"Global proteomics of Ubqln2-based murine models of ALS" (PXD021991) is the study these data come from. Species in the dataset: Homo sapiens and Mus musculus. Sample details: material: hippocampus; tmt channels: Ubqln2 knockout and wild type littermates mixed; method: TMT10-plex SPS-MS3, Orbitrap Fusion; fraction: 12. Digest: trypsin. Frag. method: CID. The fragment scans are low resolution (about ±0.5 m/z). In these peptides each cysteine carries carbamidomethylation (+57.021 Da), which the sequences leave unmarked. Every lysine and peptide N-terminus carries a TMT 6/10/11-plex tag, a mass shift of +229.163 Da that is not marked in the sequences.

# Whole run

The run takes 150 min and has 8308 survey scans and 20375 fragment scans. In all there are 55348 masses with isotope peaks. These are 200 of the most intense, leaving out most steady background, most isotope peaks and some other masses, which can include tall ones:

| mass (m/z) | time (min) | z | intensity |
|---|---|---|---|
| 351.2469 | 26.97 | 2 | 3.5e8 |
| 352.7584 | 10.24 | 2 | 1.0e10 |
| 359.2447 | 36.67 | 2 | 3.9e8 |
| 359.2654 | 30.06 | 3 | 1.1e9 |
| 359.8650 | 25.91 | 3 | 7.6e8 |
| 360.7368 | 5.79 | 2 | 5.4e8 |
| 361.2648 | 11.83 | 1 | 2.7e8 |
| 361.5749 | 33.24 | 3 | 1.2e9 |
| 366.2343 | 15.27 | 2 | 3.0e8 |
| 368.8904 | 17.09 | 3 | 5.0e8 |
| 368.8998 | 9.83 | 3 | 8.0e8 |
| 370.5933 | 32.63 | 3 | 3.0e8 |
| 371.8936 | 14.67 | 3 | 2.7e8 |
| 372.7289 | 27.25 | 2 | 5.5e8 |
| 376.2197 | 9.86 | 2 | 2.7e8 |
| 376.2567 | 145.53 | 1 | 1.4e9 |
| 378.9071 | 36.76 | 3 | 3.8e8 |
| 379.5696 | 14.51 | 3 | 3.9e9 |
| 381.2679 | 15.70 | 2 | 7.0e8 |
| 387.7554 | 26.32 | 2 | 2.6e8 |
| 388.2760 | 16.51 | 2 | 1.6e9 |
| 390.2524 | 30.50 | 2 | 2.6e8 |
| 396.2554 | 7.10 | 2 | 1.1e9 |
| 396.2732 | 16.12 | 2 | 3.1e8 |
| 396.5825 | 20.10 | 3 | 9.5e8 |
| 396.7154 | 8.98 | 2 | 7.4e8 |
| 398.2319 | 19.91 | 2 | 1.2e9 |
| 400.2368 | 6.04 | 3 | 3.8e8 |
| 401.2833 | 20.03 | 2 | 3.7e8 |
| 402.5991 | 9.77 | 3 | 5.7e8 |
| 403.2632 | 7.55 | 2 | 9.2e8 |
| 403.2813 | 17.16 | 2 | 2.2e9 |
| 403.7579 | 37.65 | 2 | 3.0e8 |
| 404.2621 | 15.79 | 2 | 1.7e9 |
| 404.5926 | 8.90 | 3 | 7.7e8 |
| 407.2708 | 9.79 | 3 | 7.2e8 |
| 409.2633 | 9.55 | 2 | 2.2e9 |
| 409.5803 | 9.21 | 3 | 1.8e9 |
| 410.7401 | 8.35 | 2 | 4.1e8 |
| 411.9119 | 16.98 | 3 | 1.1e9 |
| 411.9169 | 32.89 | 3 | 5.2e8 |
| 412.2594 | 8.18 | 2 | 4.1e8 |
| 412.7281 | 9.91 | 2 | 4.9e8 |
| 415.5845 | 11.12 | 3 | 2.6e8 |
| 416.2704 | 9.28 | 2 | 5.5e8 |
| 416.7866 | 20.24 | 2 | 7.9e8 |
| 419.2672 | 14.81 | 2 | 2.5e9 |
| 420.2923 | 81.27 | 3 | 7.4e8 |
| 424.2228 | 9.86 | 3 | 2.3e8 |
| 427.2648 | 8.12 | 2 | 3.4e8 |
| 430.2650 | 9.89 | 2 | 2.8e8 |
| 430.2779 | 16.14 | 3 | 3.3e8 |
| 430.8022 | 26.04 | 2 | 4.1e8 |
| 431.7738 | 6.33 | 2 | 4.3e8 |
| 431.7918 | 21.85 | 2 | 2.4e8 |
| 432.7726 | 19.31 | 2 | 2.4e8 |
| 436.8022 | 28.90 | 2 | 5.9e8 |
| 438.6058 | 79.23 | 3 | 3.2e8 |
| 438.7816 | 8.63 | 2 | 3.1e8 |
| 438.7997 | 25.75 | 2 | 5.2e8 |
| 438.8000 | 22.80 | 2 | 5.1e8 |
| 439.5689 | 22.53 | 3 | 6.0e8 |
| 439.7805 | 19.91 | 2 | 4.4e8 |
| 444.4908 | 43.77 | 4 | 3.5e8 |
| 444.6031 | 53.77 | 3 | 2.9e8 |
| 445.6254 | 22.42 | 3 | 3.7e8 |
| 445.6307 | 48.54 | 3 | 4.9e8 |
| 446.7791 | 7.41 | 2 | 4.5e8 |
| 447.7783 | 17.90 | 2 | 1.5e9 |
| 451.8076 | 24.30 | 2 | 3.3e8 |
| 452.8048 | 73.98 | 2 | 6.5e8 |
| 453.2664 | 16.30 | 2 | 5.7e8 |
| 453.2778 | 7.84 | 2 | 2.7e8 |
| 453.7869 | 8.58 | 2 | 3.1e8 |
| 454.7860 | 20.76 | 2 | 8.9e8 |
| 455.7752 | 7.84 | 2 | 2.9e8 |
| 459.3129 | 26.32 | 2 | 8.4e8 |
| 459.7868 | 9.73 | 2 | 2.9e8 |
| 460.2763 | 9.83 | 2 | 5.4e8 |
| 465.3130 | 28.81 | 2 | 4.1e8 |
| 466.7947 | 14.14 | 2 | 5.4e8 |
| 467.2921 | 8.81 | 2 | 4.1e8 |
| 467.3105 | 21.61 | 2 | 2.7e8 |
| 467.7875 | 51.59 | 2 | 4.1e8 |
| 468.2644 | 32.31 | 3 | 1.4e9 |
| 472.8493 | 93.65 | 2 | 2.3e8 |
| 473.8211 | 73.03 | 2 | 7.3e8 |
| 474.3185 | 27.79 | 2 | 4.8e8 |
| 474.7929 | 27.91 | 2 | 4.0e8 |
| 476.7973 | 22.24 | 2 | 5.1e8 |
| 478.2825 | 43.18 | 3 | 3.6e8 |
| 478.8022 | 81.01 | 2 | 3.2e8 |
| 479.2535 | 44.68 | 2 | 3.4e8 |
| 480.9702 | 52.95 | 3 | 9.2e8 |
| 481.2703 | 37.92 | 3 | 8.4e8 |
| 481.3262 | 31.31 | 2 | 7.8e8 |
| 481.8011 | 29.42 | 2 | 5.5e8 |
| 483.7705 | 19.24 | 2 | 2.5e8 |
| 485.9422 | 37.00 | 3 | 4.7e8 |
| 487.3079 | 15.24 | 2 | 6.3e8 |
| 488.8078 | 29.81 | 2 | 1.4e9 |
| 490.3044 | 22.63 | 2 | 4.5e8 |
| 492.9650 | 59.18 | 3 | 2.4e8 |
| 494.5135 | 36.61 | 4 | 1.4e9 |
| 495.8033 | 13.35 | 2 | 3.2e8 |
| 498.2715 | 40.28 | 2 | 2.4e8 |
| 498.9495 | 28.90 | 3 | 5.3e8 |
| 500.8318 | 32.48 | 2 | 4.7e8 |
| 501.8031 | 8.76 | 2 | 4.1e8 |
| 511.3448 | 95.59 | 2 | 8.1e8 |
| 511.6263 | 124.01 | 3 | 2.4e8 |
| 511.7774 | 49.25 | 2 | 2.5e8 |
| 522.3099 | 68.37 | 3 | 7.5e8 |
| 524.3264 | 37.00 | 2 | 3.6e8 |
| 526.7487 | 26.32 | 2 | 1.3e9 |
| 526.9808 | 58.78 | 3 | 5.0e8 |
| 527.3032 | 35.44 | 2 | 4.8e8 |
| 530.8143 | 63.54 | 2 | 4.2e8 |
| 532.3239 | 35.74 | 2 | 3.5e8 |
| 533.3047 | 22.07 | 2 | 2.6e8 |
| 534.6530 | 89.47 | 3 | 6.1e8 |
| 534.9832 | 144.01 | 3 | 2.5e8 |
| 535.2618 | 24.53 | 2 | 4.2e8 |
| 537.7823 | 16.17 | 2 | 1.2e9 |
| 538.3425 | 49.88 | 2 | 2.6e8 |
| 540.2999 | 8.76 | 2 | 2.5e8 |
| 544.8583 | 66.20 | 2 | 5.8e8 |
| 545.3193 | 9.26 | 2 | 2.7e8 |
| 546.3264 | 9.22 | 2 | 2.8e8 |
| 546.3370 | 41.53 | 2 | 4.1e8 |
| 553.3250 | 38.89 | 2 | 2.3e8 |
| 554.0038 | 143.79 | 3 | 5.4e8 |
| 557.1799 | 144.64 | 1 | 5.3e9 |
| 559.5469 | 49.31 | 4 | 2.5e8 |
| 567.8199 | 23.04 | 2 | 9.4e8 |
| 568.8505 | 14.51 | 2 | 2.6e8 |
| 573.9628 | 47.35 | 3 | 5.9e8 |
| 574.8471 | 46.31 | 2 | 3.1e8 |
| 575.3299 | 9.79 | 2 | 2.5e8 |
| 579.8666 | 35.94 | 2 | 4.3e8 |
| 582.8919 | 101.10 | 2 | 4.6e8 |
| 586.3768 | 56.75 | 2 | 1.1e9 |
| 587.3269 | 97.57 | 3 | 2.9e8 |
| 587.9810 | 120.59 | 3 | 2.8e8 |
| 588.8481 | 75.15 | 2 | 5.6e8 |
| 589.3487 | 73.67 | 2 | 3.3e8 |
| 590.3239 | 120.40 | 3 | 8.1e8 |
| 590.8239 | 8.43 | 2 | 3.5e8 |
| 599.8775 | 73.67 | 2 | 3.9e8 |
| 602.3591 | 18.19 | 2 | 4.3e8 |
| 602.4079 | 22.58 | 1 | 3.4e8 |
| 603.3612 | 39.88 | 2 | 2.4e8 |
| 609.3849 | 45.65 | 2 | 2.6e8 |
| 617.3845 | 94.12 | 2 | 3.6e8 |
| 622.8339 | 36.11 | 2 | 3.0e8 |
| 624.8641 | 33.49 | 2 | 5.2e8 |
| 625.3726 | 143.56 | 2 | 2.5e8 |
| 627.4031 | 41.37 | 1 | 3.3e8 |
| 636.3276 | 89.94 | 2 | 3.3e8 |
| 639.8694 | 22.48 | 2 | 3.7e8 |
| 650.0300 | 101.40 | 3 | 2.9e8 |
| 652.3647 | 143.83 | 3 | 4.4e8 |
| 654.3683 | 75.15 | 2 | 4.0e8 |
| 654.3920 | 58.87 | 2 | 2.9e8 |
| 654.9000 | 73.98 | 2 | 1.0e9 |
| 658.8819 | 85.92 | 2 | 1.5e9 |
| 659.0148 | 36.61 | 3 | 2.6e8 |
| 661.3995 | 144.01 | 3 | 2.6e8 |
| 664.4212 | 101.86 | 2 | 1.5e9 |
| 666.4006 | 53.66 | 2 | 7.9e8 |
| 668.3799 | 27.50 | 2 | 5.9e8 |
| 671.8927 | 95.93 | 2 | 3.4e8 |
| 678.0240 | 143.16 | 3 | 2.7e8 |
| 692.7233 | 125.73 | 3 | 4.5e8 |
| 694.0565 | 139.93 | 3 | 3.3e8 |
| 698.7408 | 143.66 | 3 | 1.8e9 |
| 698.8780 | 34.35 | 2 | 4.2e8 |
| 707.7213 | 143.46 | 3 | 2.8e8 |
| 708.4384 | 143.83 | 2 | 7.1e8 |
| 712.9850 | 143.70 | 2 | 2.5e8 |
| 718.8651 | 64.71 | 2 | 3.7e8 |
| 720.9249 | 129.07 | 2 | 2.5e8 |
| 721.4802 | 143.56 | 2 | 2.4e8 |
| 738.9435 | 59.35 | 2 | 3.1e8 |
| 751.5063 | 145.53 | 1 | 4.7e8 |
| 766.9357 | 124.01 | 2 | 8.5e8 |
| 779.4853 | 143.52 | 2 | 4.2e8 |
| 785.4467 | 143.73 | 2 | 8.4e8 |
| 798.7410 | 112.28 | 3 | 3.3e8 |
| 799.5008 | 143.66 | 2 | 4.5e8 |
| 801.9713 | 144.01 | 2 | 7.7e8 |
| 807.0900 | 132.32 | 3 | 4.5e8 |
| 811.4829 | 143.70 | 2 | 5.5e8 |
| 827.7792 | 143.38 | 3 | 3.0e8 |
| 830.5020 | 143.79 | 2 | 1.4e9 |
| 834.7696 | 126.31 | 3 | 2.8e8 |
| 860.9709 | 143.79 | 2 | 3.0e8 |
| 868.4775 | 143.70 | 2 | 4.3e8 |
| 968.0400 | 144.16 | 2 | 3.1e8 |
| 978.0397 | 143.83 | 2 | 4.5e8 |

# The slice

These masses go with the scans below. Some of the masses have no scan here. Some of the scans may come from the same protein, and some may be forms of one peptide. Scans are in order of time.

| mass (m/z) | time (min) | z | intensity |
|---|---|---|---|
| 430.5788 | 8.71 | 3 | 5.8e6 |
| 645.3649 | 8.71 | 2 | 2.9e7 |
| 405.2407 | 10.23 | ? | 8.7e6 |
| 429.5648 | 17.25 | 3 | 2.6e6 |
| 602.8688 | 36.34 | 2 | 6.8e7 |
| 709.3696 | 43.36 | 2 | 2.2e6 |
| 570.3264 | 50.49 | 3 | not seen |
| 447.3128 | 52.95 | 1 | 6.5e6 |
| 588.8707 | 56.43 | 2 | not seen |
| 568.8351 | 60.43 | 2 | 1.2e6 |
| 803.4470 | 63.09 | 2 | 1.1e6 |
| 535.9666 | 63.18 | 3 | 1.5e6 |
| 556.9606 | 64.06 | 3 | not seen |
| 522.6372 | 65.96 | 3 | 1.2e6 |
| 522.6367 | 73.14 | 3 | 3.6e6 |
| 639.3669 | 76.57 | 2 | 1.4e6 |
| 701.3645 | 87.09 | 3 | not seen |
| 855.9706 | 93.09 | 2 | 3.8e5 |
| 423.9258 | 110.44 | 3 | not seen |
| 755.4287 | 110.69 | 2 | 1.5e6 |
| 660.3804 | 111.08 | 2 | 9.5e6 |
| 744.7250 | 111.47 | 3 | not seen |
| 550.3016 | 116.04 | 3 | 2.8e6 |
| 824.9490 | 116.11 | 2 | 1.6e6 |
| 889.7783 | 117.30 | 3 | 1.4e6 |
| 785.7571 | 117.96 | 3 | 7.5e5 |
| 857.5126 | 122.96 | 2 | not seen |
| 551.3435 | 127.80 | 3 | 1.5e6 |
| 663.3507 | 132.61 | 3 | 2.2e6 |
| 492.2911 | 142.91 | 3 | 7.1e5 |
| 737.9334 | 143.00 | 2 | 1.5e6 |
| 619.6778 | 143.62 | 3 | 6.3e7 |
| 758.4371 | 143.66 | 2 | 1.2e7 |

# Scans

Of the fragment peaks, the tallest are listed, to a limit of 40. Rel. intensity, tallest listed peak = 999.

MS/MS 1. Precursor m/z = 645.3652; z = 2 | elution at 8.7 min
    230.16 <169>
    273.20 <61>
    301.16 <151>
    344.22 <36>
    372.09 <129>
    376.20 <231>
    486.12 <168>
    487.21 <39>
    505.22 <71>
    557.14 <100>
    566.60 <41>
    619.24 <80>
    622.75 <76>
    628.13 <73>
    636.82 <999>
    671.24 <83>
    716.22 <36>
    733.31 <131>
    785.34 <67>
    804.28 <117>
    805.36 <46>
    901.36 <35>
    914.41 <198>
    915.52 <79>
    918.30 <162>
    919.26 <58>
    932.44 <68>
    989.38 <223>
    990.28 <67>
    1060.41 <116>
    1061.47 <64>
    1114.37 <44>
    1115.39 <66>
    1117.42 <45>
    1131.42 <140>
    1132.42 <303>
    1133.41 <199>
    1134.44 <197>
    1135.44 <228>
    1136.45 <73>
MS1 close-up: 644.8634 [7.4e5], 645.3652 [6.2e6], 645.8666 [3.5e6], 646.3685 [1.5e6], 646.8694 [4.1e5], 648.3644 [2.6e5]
Peptide: AANANNEK
Conf.: 0.99
From: Gamma-aminobutyric acid receptor subunit beta-2 (Gabrb2, P63137)
Fragment annotation: a1 = 273.20, b1 = 301.16, a2 = 344.22, b2 = 372.09, y1 = 376.20, b3 = 486.12, y2 = 505.22, b4 = 557.14, y3 = 619.24, b5 = 671.24, y4-NH3 = 716.22, y4 = 733.31, b6 = 785.34, y5 = 804.28, y5 iso1 = 805.36, y6-NH3 = 901.36, b7 = 914.41, b7 iso1 = 915.52, y6 = 918.30, y6 iso1 = 919.26, y7 = 989.38, y7 iso1 = 990.28

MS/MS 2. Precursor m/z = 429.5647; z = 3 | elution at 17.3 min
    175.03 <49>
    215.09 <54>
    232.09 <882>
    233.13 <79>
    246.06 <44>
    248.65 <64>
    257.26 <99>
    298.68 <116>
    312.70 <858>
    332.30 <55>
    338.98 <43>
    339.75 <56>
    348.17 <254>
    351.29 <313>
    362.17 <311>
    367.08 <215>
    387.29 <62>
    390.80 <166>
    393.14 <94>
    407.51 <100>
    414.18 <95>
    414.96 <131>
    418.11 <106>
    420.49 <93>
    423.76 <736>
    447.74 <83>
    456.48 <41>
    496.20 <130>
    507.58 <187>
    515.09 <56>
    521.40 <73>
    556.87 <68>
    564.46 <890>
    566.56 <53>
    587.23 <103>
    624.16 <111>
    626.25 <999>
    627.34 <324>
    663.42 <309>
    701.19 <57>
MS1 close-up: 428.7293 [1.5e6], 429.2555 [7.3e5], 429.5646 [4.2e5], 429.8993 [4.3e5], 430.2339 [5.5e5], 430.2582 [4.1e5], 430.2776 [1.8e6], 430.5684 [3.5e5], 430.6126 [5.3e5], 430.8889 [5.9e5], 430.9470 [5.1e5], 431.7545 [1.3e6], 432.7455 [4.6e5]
Peptide: HEQVGNFAR
Conf.: 0.99
From: Elongin-A (Eloa, Q8CB77)
Fragment annotation: y1 = 175.03, y2 = 246.06, b2^2 = 248.65, b3^2 = 312.70, y6^2 = 332.30, b4^2 = 362.17, b1 = 367.08, b5^2 = 390.80, y3 = 393.14, precursor-H2O^3 = 423.76, b6^2 = 447.74, b2 = 496.20, b7^2 = 521.40, b8^2 = 556.87, y5 = 564.46, b3 = 624.16, y6 = 663.42

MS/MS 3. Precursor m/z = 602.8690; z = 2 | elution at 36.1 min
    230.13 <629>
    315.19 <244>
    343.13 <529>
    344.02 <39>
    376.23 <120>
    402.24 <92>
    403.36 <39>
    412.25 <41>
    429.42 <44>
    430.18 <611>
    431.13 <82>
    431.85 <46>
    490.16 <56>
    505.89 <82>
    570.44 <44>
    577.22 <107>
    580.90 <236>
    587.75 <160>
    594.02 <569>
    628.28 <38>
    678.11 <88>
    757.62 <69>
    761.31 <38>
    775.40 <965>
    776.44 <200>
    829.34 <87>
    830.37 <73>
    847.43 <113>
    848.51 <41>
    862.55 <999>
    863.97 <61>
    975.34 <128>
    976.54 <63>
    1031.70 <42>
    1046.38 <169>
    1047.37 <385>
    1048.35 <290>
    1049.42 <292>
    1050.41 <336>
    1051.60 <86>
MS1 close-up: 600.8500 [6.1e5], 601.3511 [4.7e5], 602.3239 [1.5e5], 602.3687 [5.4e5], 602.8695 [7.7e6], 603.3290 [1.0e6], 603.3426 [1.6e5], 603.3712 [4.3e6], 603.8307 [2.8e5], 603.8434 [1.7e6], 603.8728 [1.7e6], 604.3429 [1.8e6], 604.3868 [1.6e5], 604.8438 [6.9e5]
Peptide: LSPTSNK
Conf.: 0.99
From: Tight junction protein 2 (Tjp2, Q9Z0U1)
Fragment annotation: a1 = 315.19, b1 = 343.13, y1 = 376.23, a2 = 402.24, b2-H2O = 412.25, b2 = 430.18, b2 iso1 = 431.13, y6^2 = 431.85, y2 = 490.16, y3 = 577.22, precursor-H2O^2 = 594.02, b4 = 628.28, y5 = 775.40, y5 iso1 = 776.44, b6 = 829.34, y6 = 862.55

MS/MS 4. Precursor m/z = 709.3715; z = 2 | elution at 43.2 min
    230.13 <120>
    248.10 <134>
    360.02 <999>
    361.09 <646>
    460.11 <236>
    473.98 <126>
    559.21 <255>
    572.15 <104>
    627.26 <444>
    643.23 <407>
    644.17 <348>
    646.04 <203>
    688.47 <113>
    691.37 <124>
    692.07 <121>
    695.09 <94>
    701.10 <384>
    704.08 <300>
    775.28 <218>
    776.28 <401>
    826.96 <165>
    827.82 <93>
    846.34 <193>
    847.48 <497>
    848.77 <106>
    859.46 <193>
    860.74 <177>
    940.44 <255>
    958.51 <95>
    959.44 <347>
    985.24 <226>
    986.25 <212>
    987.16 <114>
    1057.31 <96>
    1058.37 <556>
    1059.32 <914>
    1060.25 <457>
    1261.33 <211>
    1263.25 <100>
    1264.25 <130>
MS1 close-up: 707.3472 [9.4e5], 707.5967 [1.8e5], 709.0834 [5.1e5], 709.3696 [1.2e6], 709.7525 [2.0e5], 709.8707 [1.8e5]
Peptide: MVVSEAPDGQR
Conf.: 0.99
From: Oxysterol-binding protein (Osbpl7, A2A716)
Fragment annotation: y3 = 360.02, b2 = 460.11, b3 = 559.21, y5 = 572.15, y6 = 643.23, precursor-NH3^2 = 701.10, b5 = 775.28, b6 = 846.34, y8 = 859.46, y9 = 958.51, y10 = 1057.31, b8 = 1058.37

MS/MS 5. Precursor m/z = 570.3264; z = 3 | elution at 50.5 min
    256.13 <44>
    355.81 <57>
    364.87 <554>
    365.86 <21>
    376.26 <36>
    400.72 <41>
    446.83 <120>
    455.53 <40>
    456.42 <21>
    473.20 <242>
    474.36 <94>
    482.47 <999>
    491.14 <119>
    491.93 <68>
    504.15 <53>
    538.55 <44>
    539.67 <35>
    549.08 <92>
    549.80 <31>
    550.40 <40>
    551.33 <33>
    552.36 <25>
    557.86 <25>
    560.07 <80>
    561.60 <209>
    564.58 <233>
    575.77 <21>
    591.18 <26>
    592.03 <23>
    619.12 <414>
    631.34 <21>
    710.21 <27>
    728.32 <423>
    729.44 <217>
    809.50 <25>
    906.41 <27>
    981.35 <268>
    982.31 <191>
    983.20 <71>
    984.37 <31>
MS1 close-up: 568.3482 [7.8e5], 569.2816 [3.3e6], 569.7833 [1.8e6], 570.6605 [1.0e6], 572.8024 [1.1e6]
Peptide: NPPEAATAPASPK
Conf.: 0.99
From: Neural cell adhesion molecule 1 (Ncam1, P13595)
Fragment annotation: y5^2 = 364.87, y1 = 376.26, b7-H2O^2 = 446.83, y2 = 473.20, y2 iso1 = 474.36, b8-H2O^2 = 482.47, b8^2 = 491.14, precursor-H2O^3 = 564.58, b11^2 = 619.12, y4 = 631.34, y5 = 728.32, y5 iso1 = 729.44, b6 = 809.50, b8 = 981.35, b8 iso1 = 982.31

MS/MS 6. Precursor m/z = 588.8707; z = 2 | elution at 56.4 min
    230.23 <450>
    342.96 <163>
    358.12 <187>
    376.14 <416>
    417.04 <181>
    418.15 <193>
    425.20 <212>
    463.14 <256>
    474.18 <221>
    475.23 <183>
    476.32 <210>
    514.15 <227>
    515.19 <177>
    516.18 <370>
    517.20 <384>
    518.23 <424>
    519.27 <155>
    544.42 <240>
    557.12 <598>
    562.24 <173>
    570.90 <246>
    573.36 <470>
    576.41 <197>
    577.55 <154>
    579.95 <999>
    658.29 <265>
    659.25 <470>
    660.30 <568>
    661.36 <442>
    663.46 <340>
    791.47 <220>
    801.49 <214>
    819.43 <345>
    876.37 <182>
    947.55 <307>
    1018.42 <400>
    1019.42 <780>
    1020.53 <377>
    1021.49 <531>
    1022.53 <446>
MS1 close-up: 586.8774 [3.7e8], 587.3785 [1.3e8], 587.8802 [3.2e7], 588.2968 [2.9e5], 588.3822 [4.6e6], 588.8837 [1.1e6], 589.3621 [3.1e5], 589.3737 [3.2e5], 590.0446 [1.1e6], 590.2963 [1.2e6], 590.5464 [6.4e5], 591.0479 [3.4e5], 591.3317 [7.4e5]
Peptide: AGGVSLSK
Conf.: 0.99
From: Protein-tyrosine sulfotransferase 1 (Tpst1, O70281)
Fragment annotation: b2 = 358.12, y1 = 376.14, y2 = 463.14, b4 = 514.15, y3 = 576.41, precursor-H2O^2 = 579.95, y4 = 663.46, b7 or y6-H2O = 801.49, y6 = 819.43, y7 = 876.37

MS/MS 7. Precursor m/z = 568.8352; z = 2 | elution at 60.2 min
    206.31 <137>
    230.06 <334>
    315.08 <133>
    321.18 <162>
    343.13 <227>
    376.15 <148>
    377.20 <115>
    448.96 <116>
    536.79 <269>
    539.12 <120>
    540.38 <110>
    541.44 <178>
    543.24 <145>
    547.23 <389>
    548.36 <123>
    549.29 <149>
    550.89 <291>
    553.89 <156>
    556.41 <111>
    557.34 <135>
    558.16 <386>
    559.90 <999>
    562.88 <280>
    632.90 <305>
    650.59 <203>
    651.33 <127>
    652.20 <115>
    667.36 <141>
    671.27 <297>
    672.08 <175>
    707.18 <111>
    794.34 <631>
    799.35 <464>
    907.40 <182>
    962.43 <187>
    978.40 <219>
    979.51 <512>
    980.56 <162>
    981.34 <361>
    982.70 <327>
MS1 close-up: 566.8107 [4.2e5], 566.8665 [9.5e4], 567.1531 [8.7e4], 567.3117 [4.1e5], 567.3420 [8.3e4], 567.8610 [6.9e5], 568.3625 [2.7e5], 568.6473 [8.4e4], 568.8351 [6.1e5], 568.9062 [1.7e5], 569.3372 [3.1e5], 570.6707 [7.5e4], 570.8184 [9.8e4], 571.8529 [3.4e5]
Peptide: LSQLQYR
Conf.: 0.99
From: Vacuolar protein sorting 13D (Vps13d, B1ART2)
Fragment annotation: a1 = 315.08, b1 = 343.13, b3 = 558.16, precursor-H2O^2 = 559.90, b4 = 671.27, y5 = 707.18, y6 = 794.34, b5 = 799.35, b6 = 962.43

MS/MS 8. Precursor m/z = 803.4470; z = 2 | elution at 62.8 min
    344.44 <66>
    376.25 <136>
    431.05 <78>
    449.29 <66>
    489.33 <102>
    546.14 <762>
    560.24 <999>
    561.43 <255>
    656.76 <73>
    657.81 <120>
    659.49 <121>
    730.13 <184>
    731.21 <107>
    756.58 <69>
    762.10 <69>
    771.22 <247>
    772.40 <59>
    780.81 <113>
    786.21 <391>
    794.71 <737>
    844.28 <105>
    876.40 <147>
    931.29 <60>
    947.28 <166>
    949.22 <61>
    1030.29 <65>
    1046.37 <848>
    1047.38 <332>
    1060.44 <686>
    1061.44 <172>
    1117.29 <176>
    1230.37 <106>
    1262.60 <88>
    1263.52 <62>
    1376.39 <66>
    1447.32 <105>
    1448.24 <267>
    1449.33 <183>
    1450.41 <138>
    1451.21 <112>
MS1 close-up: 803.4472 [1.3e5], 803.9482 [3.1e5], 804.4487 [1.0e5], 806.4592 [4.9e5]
Peptide: NSDLANSDALK
Conf.: 0.99
From: Dynamin-1 (Dnm1, P39053)
Fragment annotation: y1 = 376.25, b2 = 431.05, y2 = 489.33, b3 = 546.14, y3 = 560.24, y3 iso1 = 561.43, b4 = 659.49, b5 = 730.13, b5 iso1 = 731.21, y5 = 762.10, precursor-H2O^2 = 794.71, b6 = 844.28, y6 = 876.40, b7 = 931.29, y7 = 947.28, b8 = 1046.37, b8 iso1 = 1047.38, y8 = 1060.44, y8 iso1 = 1061.44, b9 = 1117.29, b10 = 1230.37, y10 = 1262.60, y10 iso1 = 1263.52

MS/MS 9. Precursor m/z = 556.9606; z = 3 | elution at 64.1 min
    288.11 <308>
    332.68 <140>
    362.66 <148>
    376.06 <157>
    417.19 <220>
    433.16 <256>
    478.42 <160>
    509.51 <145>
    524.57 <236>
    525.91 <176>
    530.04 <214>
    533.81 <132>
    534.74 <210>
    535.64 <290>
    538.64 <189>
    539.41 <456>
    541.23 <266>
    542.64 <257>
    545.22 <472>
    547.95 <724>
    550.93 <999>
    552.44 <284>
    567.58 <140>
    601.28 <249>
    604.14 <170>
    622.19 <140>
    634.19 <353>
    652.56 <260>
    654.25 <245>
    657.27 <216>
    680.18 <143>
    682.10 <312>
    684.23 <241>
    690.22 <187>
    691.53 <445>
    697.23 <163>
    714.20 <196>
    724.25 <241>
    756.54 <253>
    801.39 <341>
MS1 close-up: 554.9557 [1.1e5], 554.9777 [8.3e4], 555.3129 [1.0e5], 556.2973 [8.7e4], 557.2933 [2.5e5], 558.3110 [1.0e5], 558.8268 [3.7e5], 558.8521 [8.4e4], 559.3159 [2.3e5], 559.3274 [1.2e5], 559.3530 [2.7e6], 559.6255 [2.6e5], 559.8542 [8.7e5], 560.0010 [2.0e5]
Peptide: QENLSWQHELR
Conf.: 0.95
From: Golgb1 protein (Golgb1, B2RWW2)
Fragment annotation: y2 = 288.11, y3 = 417.19, y7^2 = 478.42, y8^2 = 534.74, precursor-H2O^3 = 550.93, b3 = 601.28, b9^2 = 691.53, b5 = 801.39

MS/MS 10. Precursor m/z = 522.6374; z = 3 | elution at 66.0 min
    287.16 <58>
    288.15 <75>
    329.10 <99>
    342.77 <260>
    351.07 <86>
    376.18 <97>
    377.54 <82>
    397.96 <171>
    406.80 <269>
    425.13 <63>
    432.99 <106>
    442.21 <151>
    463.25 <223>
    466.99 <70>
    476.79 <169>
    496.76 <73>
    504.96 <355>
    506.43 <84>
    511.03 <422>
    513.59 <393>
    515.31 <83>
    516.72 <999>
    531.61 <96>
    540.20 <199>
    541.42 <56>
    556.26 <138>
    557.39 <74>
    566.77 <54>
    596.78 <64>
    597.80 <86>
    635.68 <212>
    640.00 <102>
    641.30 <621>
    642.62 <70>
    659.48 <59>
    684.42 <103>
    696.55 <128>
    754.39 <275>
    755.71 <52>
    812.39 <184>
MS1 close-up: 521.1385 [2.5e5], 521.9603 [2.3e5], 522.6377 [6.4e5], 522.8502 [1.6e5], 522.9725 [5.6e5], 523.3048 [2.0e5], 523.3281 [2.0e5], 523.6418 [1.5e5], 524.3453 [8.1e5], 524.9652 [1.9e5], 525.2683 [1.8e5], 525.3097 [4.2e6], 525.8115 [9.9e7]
Peptide: VLNQQLTN[Deamidated]HIR
Conf.: 0.98
From: Dynamin-1 (Dnm1, P39053) (or a close relative)
Fragment annotation: y2 = 288.15, b1 = 329.10, y6^2 = 377.54, b5^2 = 406.80, y3 = 425.13, b2 = 442.21, b6^2 = 463.25, y8-H2O^2 = 496.76, b7-H2O^2 = 504.96, b7^2 = 513.59, precursor-H2O^3 = 516.72, y4 = 540.20, b3 = 556.26, b9^2 = 640.00, y5 = 641.30, b4 = 684.42, b10^2 = 696.55, y6 = 754.39, b5 = 812.39

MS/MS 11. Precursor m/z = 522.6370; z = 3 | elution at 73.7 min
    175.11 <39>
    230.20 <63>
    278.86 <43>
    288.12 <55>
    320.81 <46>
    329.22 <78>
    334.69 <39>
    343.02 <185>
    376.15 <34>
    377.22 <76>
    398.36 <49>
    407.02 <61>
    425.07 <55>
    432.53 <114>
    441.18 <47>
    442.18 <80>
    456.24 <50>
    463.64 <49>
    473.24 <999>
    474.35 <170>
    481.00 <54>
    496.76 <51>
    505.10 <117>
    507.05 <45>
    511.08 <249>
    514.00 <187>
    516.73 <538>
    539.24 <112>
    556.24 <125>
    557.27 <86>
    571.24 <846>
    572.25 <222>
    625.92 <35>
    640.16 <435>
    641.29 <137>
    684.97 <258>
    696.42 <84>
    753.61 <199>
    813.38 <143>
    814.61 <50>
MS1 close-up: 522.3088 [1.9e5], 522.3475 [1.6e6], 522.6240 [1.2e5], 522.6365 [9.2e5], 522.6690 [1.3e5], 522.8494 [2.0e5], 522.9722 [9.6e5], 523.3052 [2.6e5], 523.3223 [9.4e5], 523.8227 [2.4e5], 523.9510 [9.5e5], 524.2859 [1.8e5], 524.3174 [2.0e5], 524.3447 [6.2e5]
The same precursor as scan 10, but 8 min later. A modification may sit on another residue here, which would move the fragments between the two sites. Shared peaks include scan 10's b1, b2, b6^2, b10^2, y2, y3 and y6^2.
Peptide: VLN[Deamidated]QQLTNHIR
Conf.: 0.60
Competing matches: VLNQ[Deamidated]QLTNHIR, 0.35
The fragments leave the site open.
From: Dynamin-1 (Dnm1, P39053) (or a close relative)
Fragment annotation (top candidate): y1 = 175.11, y2 = 288.12, y5^2 = 320.81, b1 = 329.22, y6^2 = 377.22, b5-H2O^2 = 398.36, y3 = 425.07, y7^2 = 441.18, b2 = 442.18, b6^2 = 463.64, y8^2 or b7-H2O^2 = 505.10, precursor-H2O^3 = 516.73, y4 = 539.24, b8^2 = 571.24, y5 or b9^2 = 640.16, b10^2 = 696.42, b5 = 813.38

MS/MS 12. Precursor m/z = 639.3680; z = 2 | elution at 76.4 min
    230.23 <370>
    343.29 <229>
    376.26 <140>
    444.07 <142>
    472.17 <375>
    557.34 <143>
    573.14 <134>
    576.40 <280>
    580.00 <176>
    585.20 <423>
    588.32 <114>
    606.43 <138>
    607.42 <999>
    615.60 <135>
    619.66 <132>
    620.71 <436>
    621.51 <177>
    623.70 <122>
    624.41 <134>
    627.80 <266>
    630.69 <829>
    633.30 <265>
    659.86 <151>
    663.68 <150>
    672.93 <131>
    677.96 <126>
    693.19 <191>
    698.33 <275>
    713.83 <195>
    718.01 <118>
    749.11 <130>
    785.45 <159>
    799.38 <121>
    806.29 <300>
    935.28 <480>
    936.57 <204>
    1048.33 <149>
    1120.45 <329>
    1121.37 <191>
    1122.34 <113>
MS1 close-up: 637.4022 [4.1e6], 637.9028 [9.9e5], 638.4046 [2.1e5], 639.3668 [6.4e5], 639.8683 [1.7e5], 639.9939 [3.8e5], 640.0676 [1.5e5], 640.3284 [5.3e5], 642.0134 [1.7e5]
Peptide: LEIISSSSGR
Conf.: 0.99
From: Dual serine/threonine and tyrosine protein kinase (Dstyk, Q6XUX1)
Fragment annotation: a2 = 444.07, b2 = 472.17, a3 = 557.34, y6 = 580.00, b3 = 585.20, precursor-H2O^2 = 630.69, y7 = 693.19, b4 = 698.33, b5 = 785.45, y8 = 806.29, y9 = 935.28

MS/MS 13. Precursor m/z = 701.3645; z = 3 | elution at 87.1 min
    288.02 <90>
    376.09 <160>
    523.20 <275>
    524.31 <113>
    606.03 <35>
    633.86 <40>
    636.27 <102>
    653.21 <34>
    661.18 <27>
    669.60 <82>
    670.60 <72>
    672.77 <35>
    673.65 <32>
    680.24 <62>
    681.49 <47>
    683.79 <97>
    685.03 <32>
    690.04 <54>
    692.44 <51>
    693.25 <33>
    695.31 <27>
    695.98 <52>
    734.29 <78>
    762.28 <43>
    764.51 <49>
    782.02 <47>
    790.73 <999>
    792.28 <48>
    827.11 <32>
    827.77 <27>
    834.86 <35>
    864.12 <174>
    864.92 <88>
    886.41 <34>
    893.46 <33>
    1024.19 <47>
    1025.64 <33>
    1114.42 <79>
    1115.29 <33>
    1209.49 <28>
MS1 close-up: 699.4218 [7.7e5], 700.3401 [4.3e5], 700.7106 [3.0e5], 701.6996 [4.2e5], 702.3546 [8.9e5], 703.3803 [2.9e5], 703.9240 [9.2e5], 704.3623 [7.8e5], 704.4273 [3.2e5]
Peptide: YSESQAEGQEQLFK
Conf.: 0.99
From: Vacuolar protein sorting 13D (Vps13d, B1ART2)
Fragment annotation: y1 = 376.09, y2 = 523.20, y2 iso1 = 524.31, y3 = 636.27, b10^2 = 669.60, y4 = 764.51, b12^2 = 790.73, b13^2 = 864.12, y5 = 893.46, b7 = 1024.19, b9 = 1209.49

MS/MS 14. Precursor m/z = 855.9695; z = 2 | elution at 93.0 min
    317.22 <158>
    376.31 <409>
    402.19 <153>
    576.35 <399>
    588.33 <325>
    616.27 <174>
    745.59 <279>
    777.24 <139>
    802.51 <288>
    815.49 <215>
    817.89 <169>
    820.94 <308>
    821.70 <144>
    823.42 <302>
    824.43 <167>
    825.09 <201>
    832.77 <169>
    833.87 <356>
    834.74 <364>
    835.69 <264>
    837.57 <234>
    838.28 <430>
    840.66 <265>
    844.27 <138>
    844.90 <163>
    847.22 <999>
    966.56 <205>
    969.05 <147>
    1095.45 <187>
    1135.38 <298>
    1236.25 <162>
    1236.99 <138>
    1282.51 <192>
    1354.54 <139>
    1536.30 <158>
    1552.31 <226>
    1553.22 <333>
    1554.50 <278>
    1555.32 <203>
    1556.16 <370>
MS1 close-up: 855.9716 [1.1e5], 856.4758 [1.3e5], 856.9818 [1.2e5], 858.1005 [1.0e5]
Peptide: SLGEENFETVK
Conf.: 0.99
From: Matrilin-2 (Matn2, O08746)
Fragment annotation: b1 = 317.22, y1 = 376.31, a2 = 402.19, y3 = 576.35, a4 = 588.33, b4 = 616.27, b5 = 745.59, precursor-H2O^2 = 847.22, y6 = 966.56, y7 = 1095.45, b8 = 1135.38

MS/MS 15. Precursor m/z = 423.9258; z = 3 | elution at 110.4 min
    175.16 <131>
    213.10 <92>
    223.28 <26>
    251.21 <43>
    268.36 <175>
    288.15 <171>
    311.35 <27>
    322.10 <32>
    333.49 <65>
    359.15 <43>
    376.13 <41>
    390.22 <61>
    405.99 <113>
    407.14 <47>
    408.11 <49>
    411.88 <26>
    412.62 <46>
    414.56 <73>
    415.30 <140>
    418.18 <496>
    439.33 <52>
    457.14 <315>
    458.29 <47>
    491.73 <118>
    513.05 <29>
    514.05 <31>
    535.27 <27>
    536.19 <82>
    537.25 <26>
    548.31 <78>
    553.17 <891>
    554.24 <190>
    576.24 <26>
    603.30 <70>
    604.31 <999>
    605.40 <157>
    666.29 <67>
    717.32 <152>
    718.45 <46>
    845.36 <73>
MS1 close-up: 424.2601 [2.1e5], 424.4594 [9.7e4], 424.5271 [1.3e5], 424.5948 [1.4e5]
Peptide: LNFLQHIR
Conf.: 0.90
Competing matches: LNFLQHLR, 0.10
The sequence fits with Ile and with Leu.
From: Vacuolar protein sorting 13D (Vps13d, B1ART2)
Fragment annotation (top candidate): y1 = 175.16, y3^2 = 213.10, y2 = 288.15, b4^2 = 359.15, y3-NH3 = 408.11, precursor-H2O^3 = 418.18, b2 = 457.14, b2 iso1 = 458.29, b6^2 = 491.73, y4-NH3 = 536.19, y4-NH3 iso1 = 537.25, b7^2 = 548.31, y4 = 553.17, y4 iso1 = 554.24, a3 = 576.24, b3 = 604.31, b3 iso1 = 605.40, y5 = 666.29, b4 = 717.32, b4 iso1 = 718.45, b5 = 845.36

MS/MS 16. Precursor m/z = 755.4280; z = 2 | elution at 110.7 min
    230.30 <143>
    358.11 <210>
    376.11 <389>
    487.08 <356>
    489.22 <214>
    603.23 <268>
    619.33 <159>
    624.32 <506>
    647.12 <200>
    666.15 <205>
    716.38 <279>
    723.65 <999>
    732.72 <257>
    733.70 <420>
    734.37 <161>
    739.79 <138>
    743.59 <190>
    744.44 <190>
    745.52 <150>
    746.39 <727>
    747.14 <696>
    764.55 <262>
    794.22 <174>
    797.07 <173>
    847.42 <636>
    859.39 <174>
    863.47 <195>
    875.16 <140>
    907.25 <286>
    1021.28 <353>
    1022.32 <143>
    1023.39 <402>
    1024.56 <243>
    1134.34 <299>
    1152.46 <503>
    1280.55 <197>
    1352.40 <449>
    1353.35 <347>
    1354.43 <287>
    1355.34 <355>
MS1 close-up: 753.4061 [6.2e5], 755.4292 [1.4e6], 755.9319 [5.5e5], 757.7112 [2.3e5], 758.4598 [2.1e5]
Peptide: QECFLNLK
Conf.: 0.99
From: Vacuolar protein sorting 13D (Vps13d, B1ART2)
Fragment annotation: b1 = 358.11, y1 = 376.11, b2 = 487.08, y2 = 489.22, y3 = 603.23, b3 = 647.12, y4 = 716.38, precursor-H2O^2 = 746.39, precursor-NH3^2 = 747.14, b4 = 794.22, y5 = 863.47, b5 = 907.25, b6 = 1021.28, b6 iso1 = 1022.32, y6 = 1023.39, y6 iso1 = 1024.56, b7 = 1134.34, y7 = 1152.46

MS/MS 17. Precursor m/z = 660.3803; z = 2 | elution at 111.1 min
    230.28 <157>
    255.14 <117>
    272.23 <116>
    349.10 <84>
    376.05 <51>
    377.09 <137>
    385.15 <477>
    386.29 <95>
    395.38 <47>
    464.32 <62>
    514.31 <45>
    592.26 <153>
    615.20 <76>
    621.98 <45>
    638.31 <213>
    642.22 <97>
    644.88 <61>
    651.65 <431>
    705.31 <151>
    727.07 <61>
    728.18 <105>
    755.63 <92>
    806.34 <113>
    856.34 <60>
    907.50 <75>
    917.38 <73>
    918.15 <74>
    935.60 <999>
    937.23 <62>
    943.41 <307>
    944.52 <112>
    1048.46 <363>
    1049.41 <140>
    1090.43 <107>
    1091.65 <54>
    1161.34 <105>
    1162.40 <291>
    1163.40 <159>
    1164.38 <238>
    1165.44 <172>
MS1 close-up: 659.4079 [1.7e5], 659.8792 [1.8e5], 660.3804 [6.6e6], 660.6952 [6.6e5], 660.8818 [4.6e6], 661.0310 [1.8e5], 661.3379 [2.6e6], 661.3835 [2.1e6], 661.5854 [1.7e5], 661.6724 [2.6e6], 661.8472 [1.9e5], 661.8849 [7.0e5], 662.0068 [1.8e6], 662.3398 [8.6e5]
Peptide: FSQLTELPR
Conf.: 0.99
From: Rho GTPase-activating protein 32 (Arhgap32, Q811P8)
Fragment annotation: y2-NH3 = 255.14, y2 = 272.23, a1 = 349.10, b1 = 377.09, y3 = 385.15, y3 iso1 = 386.29, b2 = 464.32, y4 = 514.31, b3 = 592.26, y5 = 615.20, precursor-H2O^2 = 651.65, b4 = 705.31, b5 = 806.34, y7 = 856.34, a6 = 907.50, b6-H2O = 917.38, b6 = 935.60, y8 = 943.41, y8 iso1 = 944.52, b7 = 1048.46, b7 iso1 = 1049.41

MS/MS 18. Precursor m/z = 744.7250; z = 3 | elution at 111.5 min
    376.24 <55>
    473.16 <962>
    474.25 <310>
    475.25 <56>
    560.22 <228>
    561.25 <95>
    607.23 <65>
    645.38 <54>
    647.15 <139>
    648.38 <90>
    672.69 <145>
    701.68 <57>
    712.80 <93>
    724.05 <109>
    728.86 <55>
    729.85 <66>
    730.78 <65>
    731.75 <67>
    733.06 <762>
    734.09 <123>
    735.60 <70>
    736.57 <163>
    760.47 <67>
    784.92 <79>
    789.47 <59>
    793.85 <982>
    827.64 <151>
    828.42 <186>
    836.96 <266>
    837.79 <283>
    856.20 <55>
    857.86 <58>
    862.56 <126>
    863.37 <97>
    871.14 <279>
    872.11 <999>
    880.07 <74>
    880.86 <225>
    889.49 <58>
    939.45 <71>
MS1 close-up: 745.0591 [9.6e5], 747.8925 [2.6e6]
Peptide: ASEAGPLNDAGMELSSPK
Conf.: 0.90
From: Golgb1 protein (Golgb1, B2RWW2)
Fragment annotation: y1 = 376.24, y2 = 473.16, y2 iso1 = 474.25, y3 = 560.22, y3 iso1 = 561.25, b5 = 645.38, y4 = 647.15, b12^2 = 672.69, y5 = 760.47, b14^2 = 793.85, b15^2 = 836.96, b16^2 = 880.86, y6 = 889.49

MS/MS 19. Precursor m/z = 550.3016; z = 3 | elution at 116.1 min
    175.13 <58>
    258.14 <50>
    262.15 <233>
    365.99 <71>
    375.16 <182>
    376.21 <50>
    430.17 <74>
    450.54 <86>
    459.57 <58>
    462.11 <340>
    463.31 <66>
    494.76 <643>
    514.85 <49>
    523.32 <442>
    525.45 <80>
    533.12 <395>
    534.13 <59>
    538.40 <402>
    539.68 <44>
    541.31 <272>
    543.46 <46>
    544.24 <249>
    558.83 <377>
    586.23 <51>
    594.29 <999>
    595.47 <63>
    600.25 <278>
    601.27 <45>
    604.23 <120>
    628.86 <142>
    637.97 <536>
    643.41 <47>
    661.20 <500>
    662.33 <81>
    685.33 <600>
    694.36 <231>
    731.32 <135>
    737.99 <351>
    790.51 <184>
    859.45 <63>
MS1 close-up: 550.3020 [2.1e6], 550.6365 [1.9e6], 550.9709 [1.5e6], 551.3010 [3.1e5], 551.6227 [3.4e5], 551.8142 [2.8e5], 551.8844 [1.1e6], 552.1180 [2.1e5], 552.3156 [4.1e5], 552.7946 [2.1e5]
Peptide: ISAVMQEGAASLSR
Conf.: 0.99
From: Rho GTPase-activating protein 32 (Arhgap32, Q811P8)
Fragment annotation: y1 = 175.13, y2 = 262.15, y3 = 375.16, y3 iso1 = 376.21, b2 = 430.17, y9-H2O^2 = 450.54, y9^2 = 459.57, y4 = 462.11, y4 iso1 = 463.31, b7^2 = 494.76, b8^2 = 523.32, y10^2 = 525.45, y5 = 533.12, y5 iso1 = 534.13, precursor-H2O^3 = 544.24, b9^2 = 558.83, y6-H2O = 586.23, b10^2 = 594.29, b4 = 600.25, y6 = 604.23, b11-H2O^2 = 628.86, b11^2 = 637.97, y7 = 661.20, y7 iso1 = 662.33, b12-H2O^2 = 685.33, b12^2 = 694.36, b5 = 731.32, b13^2 = 737.99, b6 = 859.45

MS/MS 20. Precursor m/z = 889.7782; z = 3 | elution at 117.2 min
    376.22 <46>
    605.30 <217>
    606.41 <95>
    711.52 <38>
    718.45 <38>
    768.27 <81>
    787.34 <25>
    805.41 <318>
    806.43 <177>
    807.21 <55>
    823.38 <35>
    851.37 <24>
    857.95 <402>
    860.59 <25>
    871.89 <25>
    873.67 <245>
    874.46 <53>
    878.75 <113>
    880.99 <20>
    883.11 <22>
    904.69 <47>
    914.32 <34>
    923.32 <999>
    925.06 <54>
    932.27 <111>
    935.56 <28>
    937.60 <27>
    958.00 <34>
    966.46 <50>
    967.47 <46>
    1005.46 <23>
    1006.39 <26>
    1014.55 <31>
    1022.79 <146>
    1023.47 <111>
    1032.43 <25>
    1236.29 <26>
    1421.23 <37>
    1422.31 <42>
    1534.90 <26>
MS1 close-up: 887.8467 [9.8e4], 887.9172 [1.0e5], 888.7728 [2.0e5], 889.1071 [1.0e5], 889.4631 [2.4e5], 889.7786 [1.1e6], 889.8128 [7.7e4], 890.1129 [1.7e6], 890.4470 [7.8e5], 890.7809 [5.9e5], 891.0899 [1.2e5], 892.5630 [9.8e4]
Peptide: YSYEYDADGQLQTVSINDK
Conf.: 0.99
From: Teneurin-4 (Tenm4, Q3UHK6)
Fragment annotation: y1 = 376.22, y3 = 605.30, y3 iso1 = 606.41, b10^2 = 711.52, y4 = 718.45, b11^2 = 768.27, y5-H2O = 787.34, y5 = 805.41, y5 iso1 = 806.43, y14-H2O^2 = 857.95, b13-H2O^2 = 873.67, b14-H2O^2 = 923.32, b14^2 = 932.27, b15-H2O^2 = 966.46, y7 = 1005.46, b16-H2O^2 = 1022.79

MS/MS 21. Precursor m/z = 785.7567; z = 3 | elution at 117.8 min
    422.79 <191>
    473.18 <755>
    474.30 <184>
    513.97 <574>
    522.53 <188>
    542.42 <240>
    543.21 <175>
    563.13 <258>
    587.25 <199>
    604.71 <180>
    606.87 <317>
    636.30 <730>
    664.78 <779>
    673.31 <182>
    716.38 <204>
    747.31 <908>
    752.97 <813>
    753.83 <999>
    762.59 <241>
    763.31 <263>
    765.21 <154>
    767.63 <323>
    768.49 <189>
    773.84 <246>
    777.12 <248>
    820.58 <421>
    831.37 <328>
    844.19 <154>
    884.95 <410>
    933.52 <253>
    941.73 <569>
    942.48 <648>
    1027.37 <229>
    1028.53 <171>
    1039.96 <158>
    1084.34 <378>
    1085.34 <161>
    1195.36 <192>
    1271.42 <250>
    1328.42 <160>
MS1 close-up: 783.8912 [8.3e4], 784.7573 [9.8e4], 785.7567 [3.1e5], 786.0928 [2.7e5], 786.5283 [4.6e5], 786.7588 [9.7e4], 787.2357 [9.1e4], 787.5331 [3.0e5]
Peptide: LHGCFLSVQGPVDENPK
Conf.: 0.99
From: S phase cyclin A-associated protein in the ER (Scaper, F8VQ70)
Fragment annotation: b5^2 = 422.79, y2 = 473.18, y2 iso1 = 474.30, b7^2 = 522.53, b8-H2O^2 = 563.13, y3 = 587.25, y9^2 = 606.87, b9^2 = 636.30, b10^2 = 664.78, y4 = 716.38, b12-H2O^2 = 753.83, b12^2 = 763.31, b13^2 = 820.58, y5 = 831.37, b5 = 844.19, b14^2 = 884.95, b15^2 = 941.73, y7 = 1027.37, y7 iso1 = 1028.53, y8 = 1084.34, y8 iso1 = 1085.34, b9 = 1271.42, b10 = 1328.42

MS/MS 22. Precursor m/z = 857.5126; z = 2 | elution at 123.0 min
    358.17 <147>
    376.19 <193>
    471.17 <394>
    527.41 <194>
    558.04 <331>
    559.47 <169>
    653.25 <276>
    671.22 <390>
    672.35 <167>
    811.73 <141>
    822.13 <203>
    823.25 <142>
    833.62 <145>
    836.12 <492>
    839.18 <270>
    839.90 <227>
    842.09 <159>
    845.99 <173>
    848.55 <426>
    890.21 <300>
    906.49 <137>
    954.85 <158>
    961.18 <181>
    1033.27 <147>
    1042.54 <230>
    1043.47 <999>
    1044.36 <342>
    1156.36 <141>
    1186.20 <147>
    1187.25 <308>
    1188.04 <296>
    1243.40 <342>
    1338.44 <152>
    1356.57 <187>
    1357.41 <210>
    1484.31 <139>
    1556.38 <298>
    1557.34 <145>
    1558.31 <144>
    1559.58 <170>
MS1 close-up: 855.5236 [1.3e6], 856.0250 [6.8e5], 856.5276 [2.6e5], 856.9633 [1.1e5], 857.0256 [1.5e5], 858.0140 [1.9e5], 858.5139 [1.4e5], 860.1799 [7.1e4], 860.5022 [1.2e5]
Peptide: QLSLPLQEAQ[Deamidated]K
Conf.: 0.75
Competing matches: QLSLPLQ[Deamidated]EAQK, 0.20
The fragments leave the site open.
From: AP-2 complex subunit alpha-1 (Ap2a1, P17426)
Fragment annotation (top candidate): b1 or y1-H2O = 358.17, y1 = 376.19, b2 = 471.17, b3 = 558.04, b4-H2O = 653.25, b4 = 671.22, b4 iso1 = 672.35, precursor-H2O^2 = 848.55, y7 = 1043.47, y7 iso1 = 1044.36, y8 = 1156.36, y9 = 1243.40, b10 = 1338.44, y10 = 1356.57

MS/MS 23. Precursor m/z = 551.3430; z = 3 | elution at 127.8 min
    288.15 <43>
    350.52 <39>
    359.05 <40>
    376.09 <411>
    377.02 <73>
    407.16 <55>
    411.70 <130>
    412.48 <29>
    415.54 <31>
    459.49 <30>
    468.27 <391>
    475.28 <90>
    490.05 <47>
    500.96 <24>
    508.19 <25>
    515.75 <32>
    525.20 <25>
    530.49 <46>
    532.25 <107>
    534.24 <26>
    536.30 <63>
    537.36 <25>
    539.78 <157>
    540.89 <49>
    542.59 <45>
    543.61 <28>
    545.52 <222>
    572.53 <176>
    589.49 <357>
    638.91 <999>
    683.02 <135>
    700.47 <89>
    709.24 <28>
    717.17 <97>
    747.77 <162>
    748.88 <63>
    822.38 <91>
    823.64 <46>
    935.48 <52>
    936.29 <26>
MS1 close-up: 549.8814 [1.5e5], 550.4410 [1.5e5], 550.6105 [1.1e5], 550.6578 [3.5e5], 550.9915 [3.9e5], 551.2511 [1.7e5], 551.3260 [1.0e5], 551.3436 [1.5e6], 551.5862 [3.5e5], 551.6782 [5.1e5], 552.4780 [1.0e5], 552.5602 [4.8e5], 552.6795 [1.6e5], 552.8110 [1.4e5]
Peptide: VPPEGLLQNVK
Conf.: 0.99
From: Vacuolar protein sorting 13D (Vps13d, B1ART2)
Fragment annotation: y1 = 376.09, y1 iso1 = 377.02, b6^2 = 411.70, b7^2 = 468.27, y2 = 475.28, y7^2 = 500.96, b8^2 = 532.25, precursor-H2O^3 = 545.52, b9^2 or y3 = 589.49, b10^2 = 638.91, y4-NH3 = 700.47, b5 = 709.24, y4 = 717.17, b6 = 822.38, b7 = 935.48, b7 iso1 = 936.29

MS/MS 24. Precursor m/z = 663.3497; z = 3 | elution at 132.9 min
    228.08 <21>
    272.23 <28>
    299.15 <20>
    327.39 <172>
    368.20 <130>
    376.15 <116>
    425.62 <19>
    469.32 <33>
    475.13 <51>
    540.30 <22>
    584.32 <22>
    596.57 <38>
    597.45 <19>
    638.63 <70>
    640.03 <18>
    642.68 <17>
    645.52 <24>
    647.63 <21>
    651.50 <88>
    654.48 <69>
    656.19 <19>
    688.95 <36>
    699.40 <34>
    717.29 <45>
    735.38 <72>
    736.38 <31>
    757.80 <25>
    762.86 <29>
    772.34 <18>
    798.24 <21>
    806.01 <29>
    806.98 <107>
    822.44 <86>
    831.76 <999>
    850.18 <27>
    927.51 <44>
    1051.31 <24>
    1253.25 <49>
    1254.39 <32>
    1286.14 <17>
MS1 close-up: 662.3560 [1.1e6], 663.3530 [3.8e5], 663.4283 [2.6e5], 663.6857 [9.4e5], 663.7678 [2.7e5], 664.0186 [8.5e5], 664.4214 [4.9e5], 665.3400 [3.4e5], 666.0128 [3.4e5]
Peptide: no peptide assigned

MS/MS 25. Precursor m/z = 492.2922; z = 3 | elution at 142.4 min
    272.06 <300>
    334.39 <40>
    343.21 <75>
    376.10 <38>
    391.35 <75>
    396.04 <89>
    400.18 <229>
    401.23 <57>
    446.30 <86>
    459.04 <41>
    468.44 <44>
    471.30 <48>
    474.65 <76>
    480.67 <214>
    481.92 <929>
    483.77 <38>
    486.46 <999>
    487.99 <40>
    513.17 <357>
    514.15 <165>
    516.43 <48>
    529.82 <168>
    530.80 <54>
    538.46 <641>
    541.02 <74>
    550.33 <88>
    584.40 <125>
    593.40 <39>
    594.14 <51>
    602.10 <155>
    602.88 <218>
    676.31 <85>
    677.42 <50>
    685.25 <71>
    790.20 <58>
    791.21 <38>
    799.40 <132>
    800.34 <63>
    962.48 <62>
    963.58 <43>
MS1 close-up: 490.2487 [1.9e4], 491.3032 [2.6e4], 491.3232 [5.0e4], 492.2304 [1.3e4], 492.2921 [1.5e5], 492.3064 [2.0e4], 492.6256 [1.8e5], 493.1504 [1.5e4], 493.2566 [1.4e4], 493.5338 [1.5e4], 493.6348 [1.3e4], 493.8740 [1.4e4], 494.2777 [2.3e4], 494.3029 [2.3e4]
Peptide: LGALTNYLQPR
Conf.: 0.99
From: Transport and Golgi organization 2 homolog (Tango2, P54797)
Fragment annotation: y2 = 272.06, b1 = 343.21, b6-H2O^2 = 391.35, y6^2 = 396.04, y3 or b2 = 400.18, y7^2 = 446.30, b3 = 471.30, b7^2 = 481.92, precursor-H2O^3 = 486.46, y4 = 513.17, y4 iso1 = 514.15, y9^2 or b8^2 = 538.46, b4 = 584.40, b9-H2O^2 = 593.40, b9^2 = 602.10, y5 = 676.31, y5 iso1 = 677.42, b5 = 685.25, y6 = 790.20, y6 iso1 = 791.21, b6 = 799.40, b6 iso1 = 800.34, b7 = 962.48, b7 iso1 = 963.58

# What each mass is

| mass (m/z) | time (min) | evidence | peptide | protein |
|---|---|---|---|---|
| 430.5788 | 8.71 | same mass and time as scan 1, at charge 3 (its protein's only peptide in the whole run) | AANANNEK | Gabrb2 (rests on one peptide) |
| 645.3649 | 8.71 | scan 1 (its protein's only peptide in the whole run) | AANANNEK | Gabrb2 (rests on one peptide) |
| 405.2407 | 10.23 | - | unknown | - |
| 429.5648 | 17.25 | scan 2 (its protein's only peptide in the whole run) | HEQVGNFAR | Eloa (rests on one peptide) |
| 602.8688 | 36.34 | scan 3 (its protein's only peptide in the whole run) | LSPTSNK | Tjp2 (rests on one peptide) |
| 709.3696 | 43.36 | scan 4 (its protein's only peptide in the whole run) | MVVSEAPDGQR | Osbpl7 (rests on one peptide) |
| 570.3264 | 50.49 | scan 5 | NPPEAATAPASPK | Ncam1 |
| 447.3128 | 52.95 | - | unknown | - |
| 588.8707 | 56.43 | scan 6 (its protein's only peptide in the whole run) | AGGVSLSK | Tpst1 (rests on one peptide) |
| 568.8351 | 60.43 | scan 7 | LSQLQYR | Vps13d |
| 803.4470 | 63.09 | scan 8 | NSDLANSDALK | Dnm1 |
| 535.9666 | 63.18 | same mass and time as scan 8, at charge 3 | NSDLANSDALK | Dnm1 |
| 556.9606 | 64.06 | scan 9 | QENLSWQHELR | Golgb1 |
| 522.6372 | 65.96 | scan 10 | VLNQQLTN[Deamidated]HIR | Dnm1 (or a close relative) |
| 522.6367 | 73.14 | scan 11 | VLN[Deamidated]QQLTNHIR (site uncertain) | Dnm1 (or a close relative) |
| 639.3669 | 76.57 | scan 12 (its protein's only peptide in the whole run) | LEIISSSSGR | Dstyk (rests on one peptide) |
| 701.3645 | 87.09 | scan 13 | YSESQAEGQEQLFK | Vps13d |
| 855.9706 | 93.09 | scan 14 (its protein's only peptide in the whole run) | SLGEENFETVK | Matn2 (rests on one peptide) |
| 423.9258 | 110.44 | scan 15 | LNFLQHIR | Vps13d |
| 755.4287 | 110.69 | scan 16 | QECFLNLK | Vps13d |
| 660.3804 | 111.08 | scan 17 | FSQLTELPR | Arhgap32 |
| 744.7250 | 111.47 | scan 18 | ASEAGPLNDAGMELSSPK | Golgb1 |
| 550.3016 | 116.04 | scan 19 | ISAVMQEGAASLSR | Arhgap32 |
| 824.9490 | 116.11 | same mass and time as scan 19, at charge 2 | ISAVMQEGAASLSR | Arhgap32 |
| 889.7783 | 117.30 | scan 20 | YSYEYDADGQLQTVSINDK | Tenm4 |
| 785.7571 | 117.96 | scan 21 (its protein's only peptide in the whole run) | LHGCFLSVQGPVDENPK | Scaper (rests on one peptide) |
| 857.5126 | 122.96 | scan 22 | QLSLPLQEAQ[Deamidated]K (site uncertain) | Ap2a1 |
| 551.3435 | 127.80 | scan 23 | VPPEGLLQNVK | Vps13d |
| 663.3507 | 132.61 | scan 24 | unknown | - |
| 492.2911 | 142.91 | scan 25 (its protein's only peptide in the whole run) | LGALTNYLQPR | Tango2 (rests on one peptide) |
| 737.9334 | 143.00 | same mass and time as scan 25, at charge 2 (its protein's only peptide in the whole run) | LGALTNYLQPR | Tango2 (rests on one peptide) |
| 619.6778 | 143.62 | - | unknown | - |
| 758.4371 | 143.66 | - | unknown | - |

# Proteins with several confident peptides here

- Scans 7, 13, 15, 16 and 23: 5 peptides of Vacuolar protein sorting 13D (Vps13d, B1ART2). These scans cover residues 279-285, 1281-1288, 1847-1857, 2735-2742 and 4245-4258 of its 4390 residues.
- Scans 8, 10 and 11: 2 peptides of Dynamin-1 (Dnm1, P39053). These scans cover residues 178-188 and 280-290 of its 867 residues. 1 of the peptides could also come from a close relative.
- Scans 9 and 18: 2 peptides of Golgb1 protein (Golgb1, B2RWW2). These scans cover residues 649-666 and 2920-2930 of its 3238 residues.
- Scans 17 and 19: 2 peptides of Rho GTPase-activating protein 32 (Arhgap32, Q811P8). These scans cover residues 192-200 and 571-584 of its 2089 residues.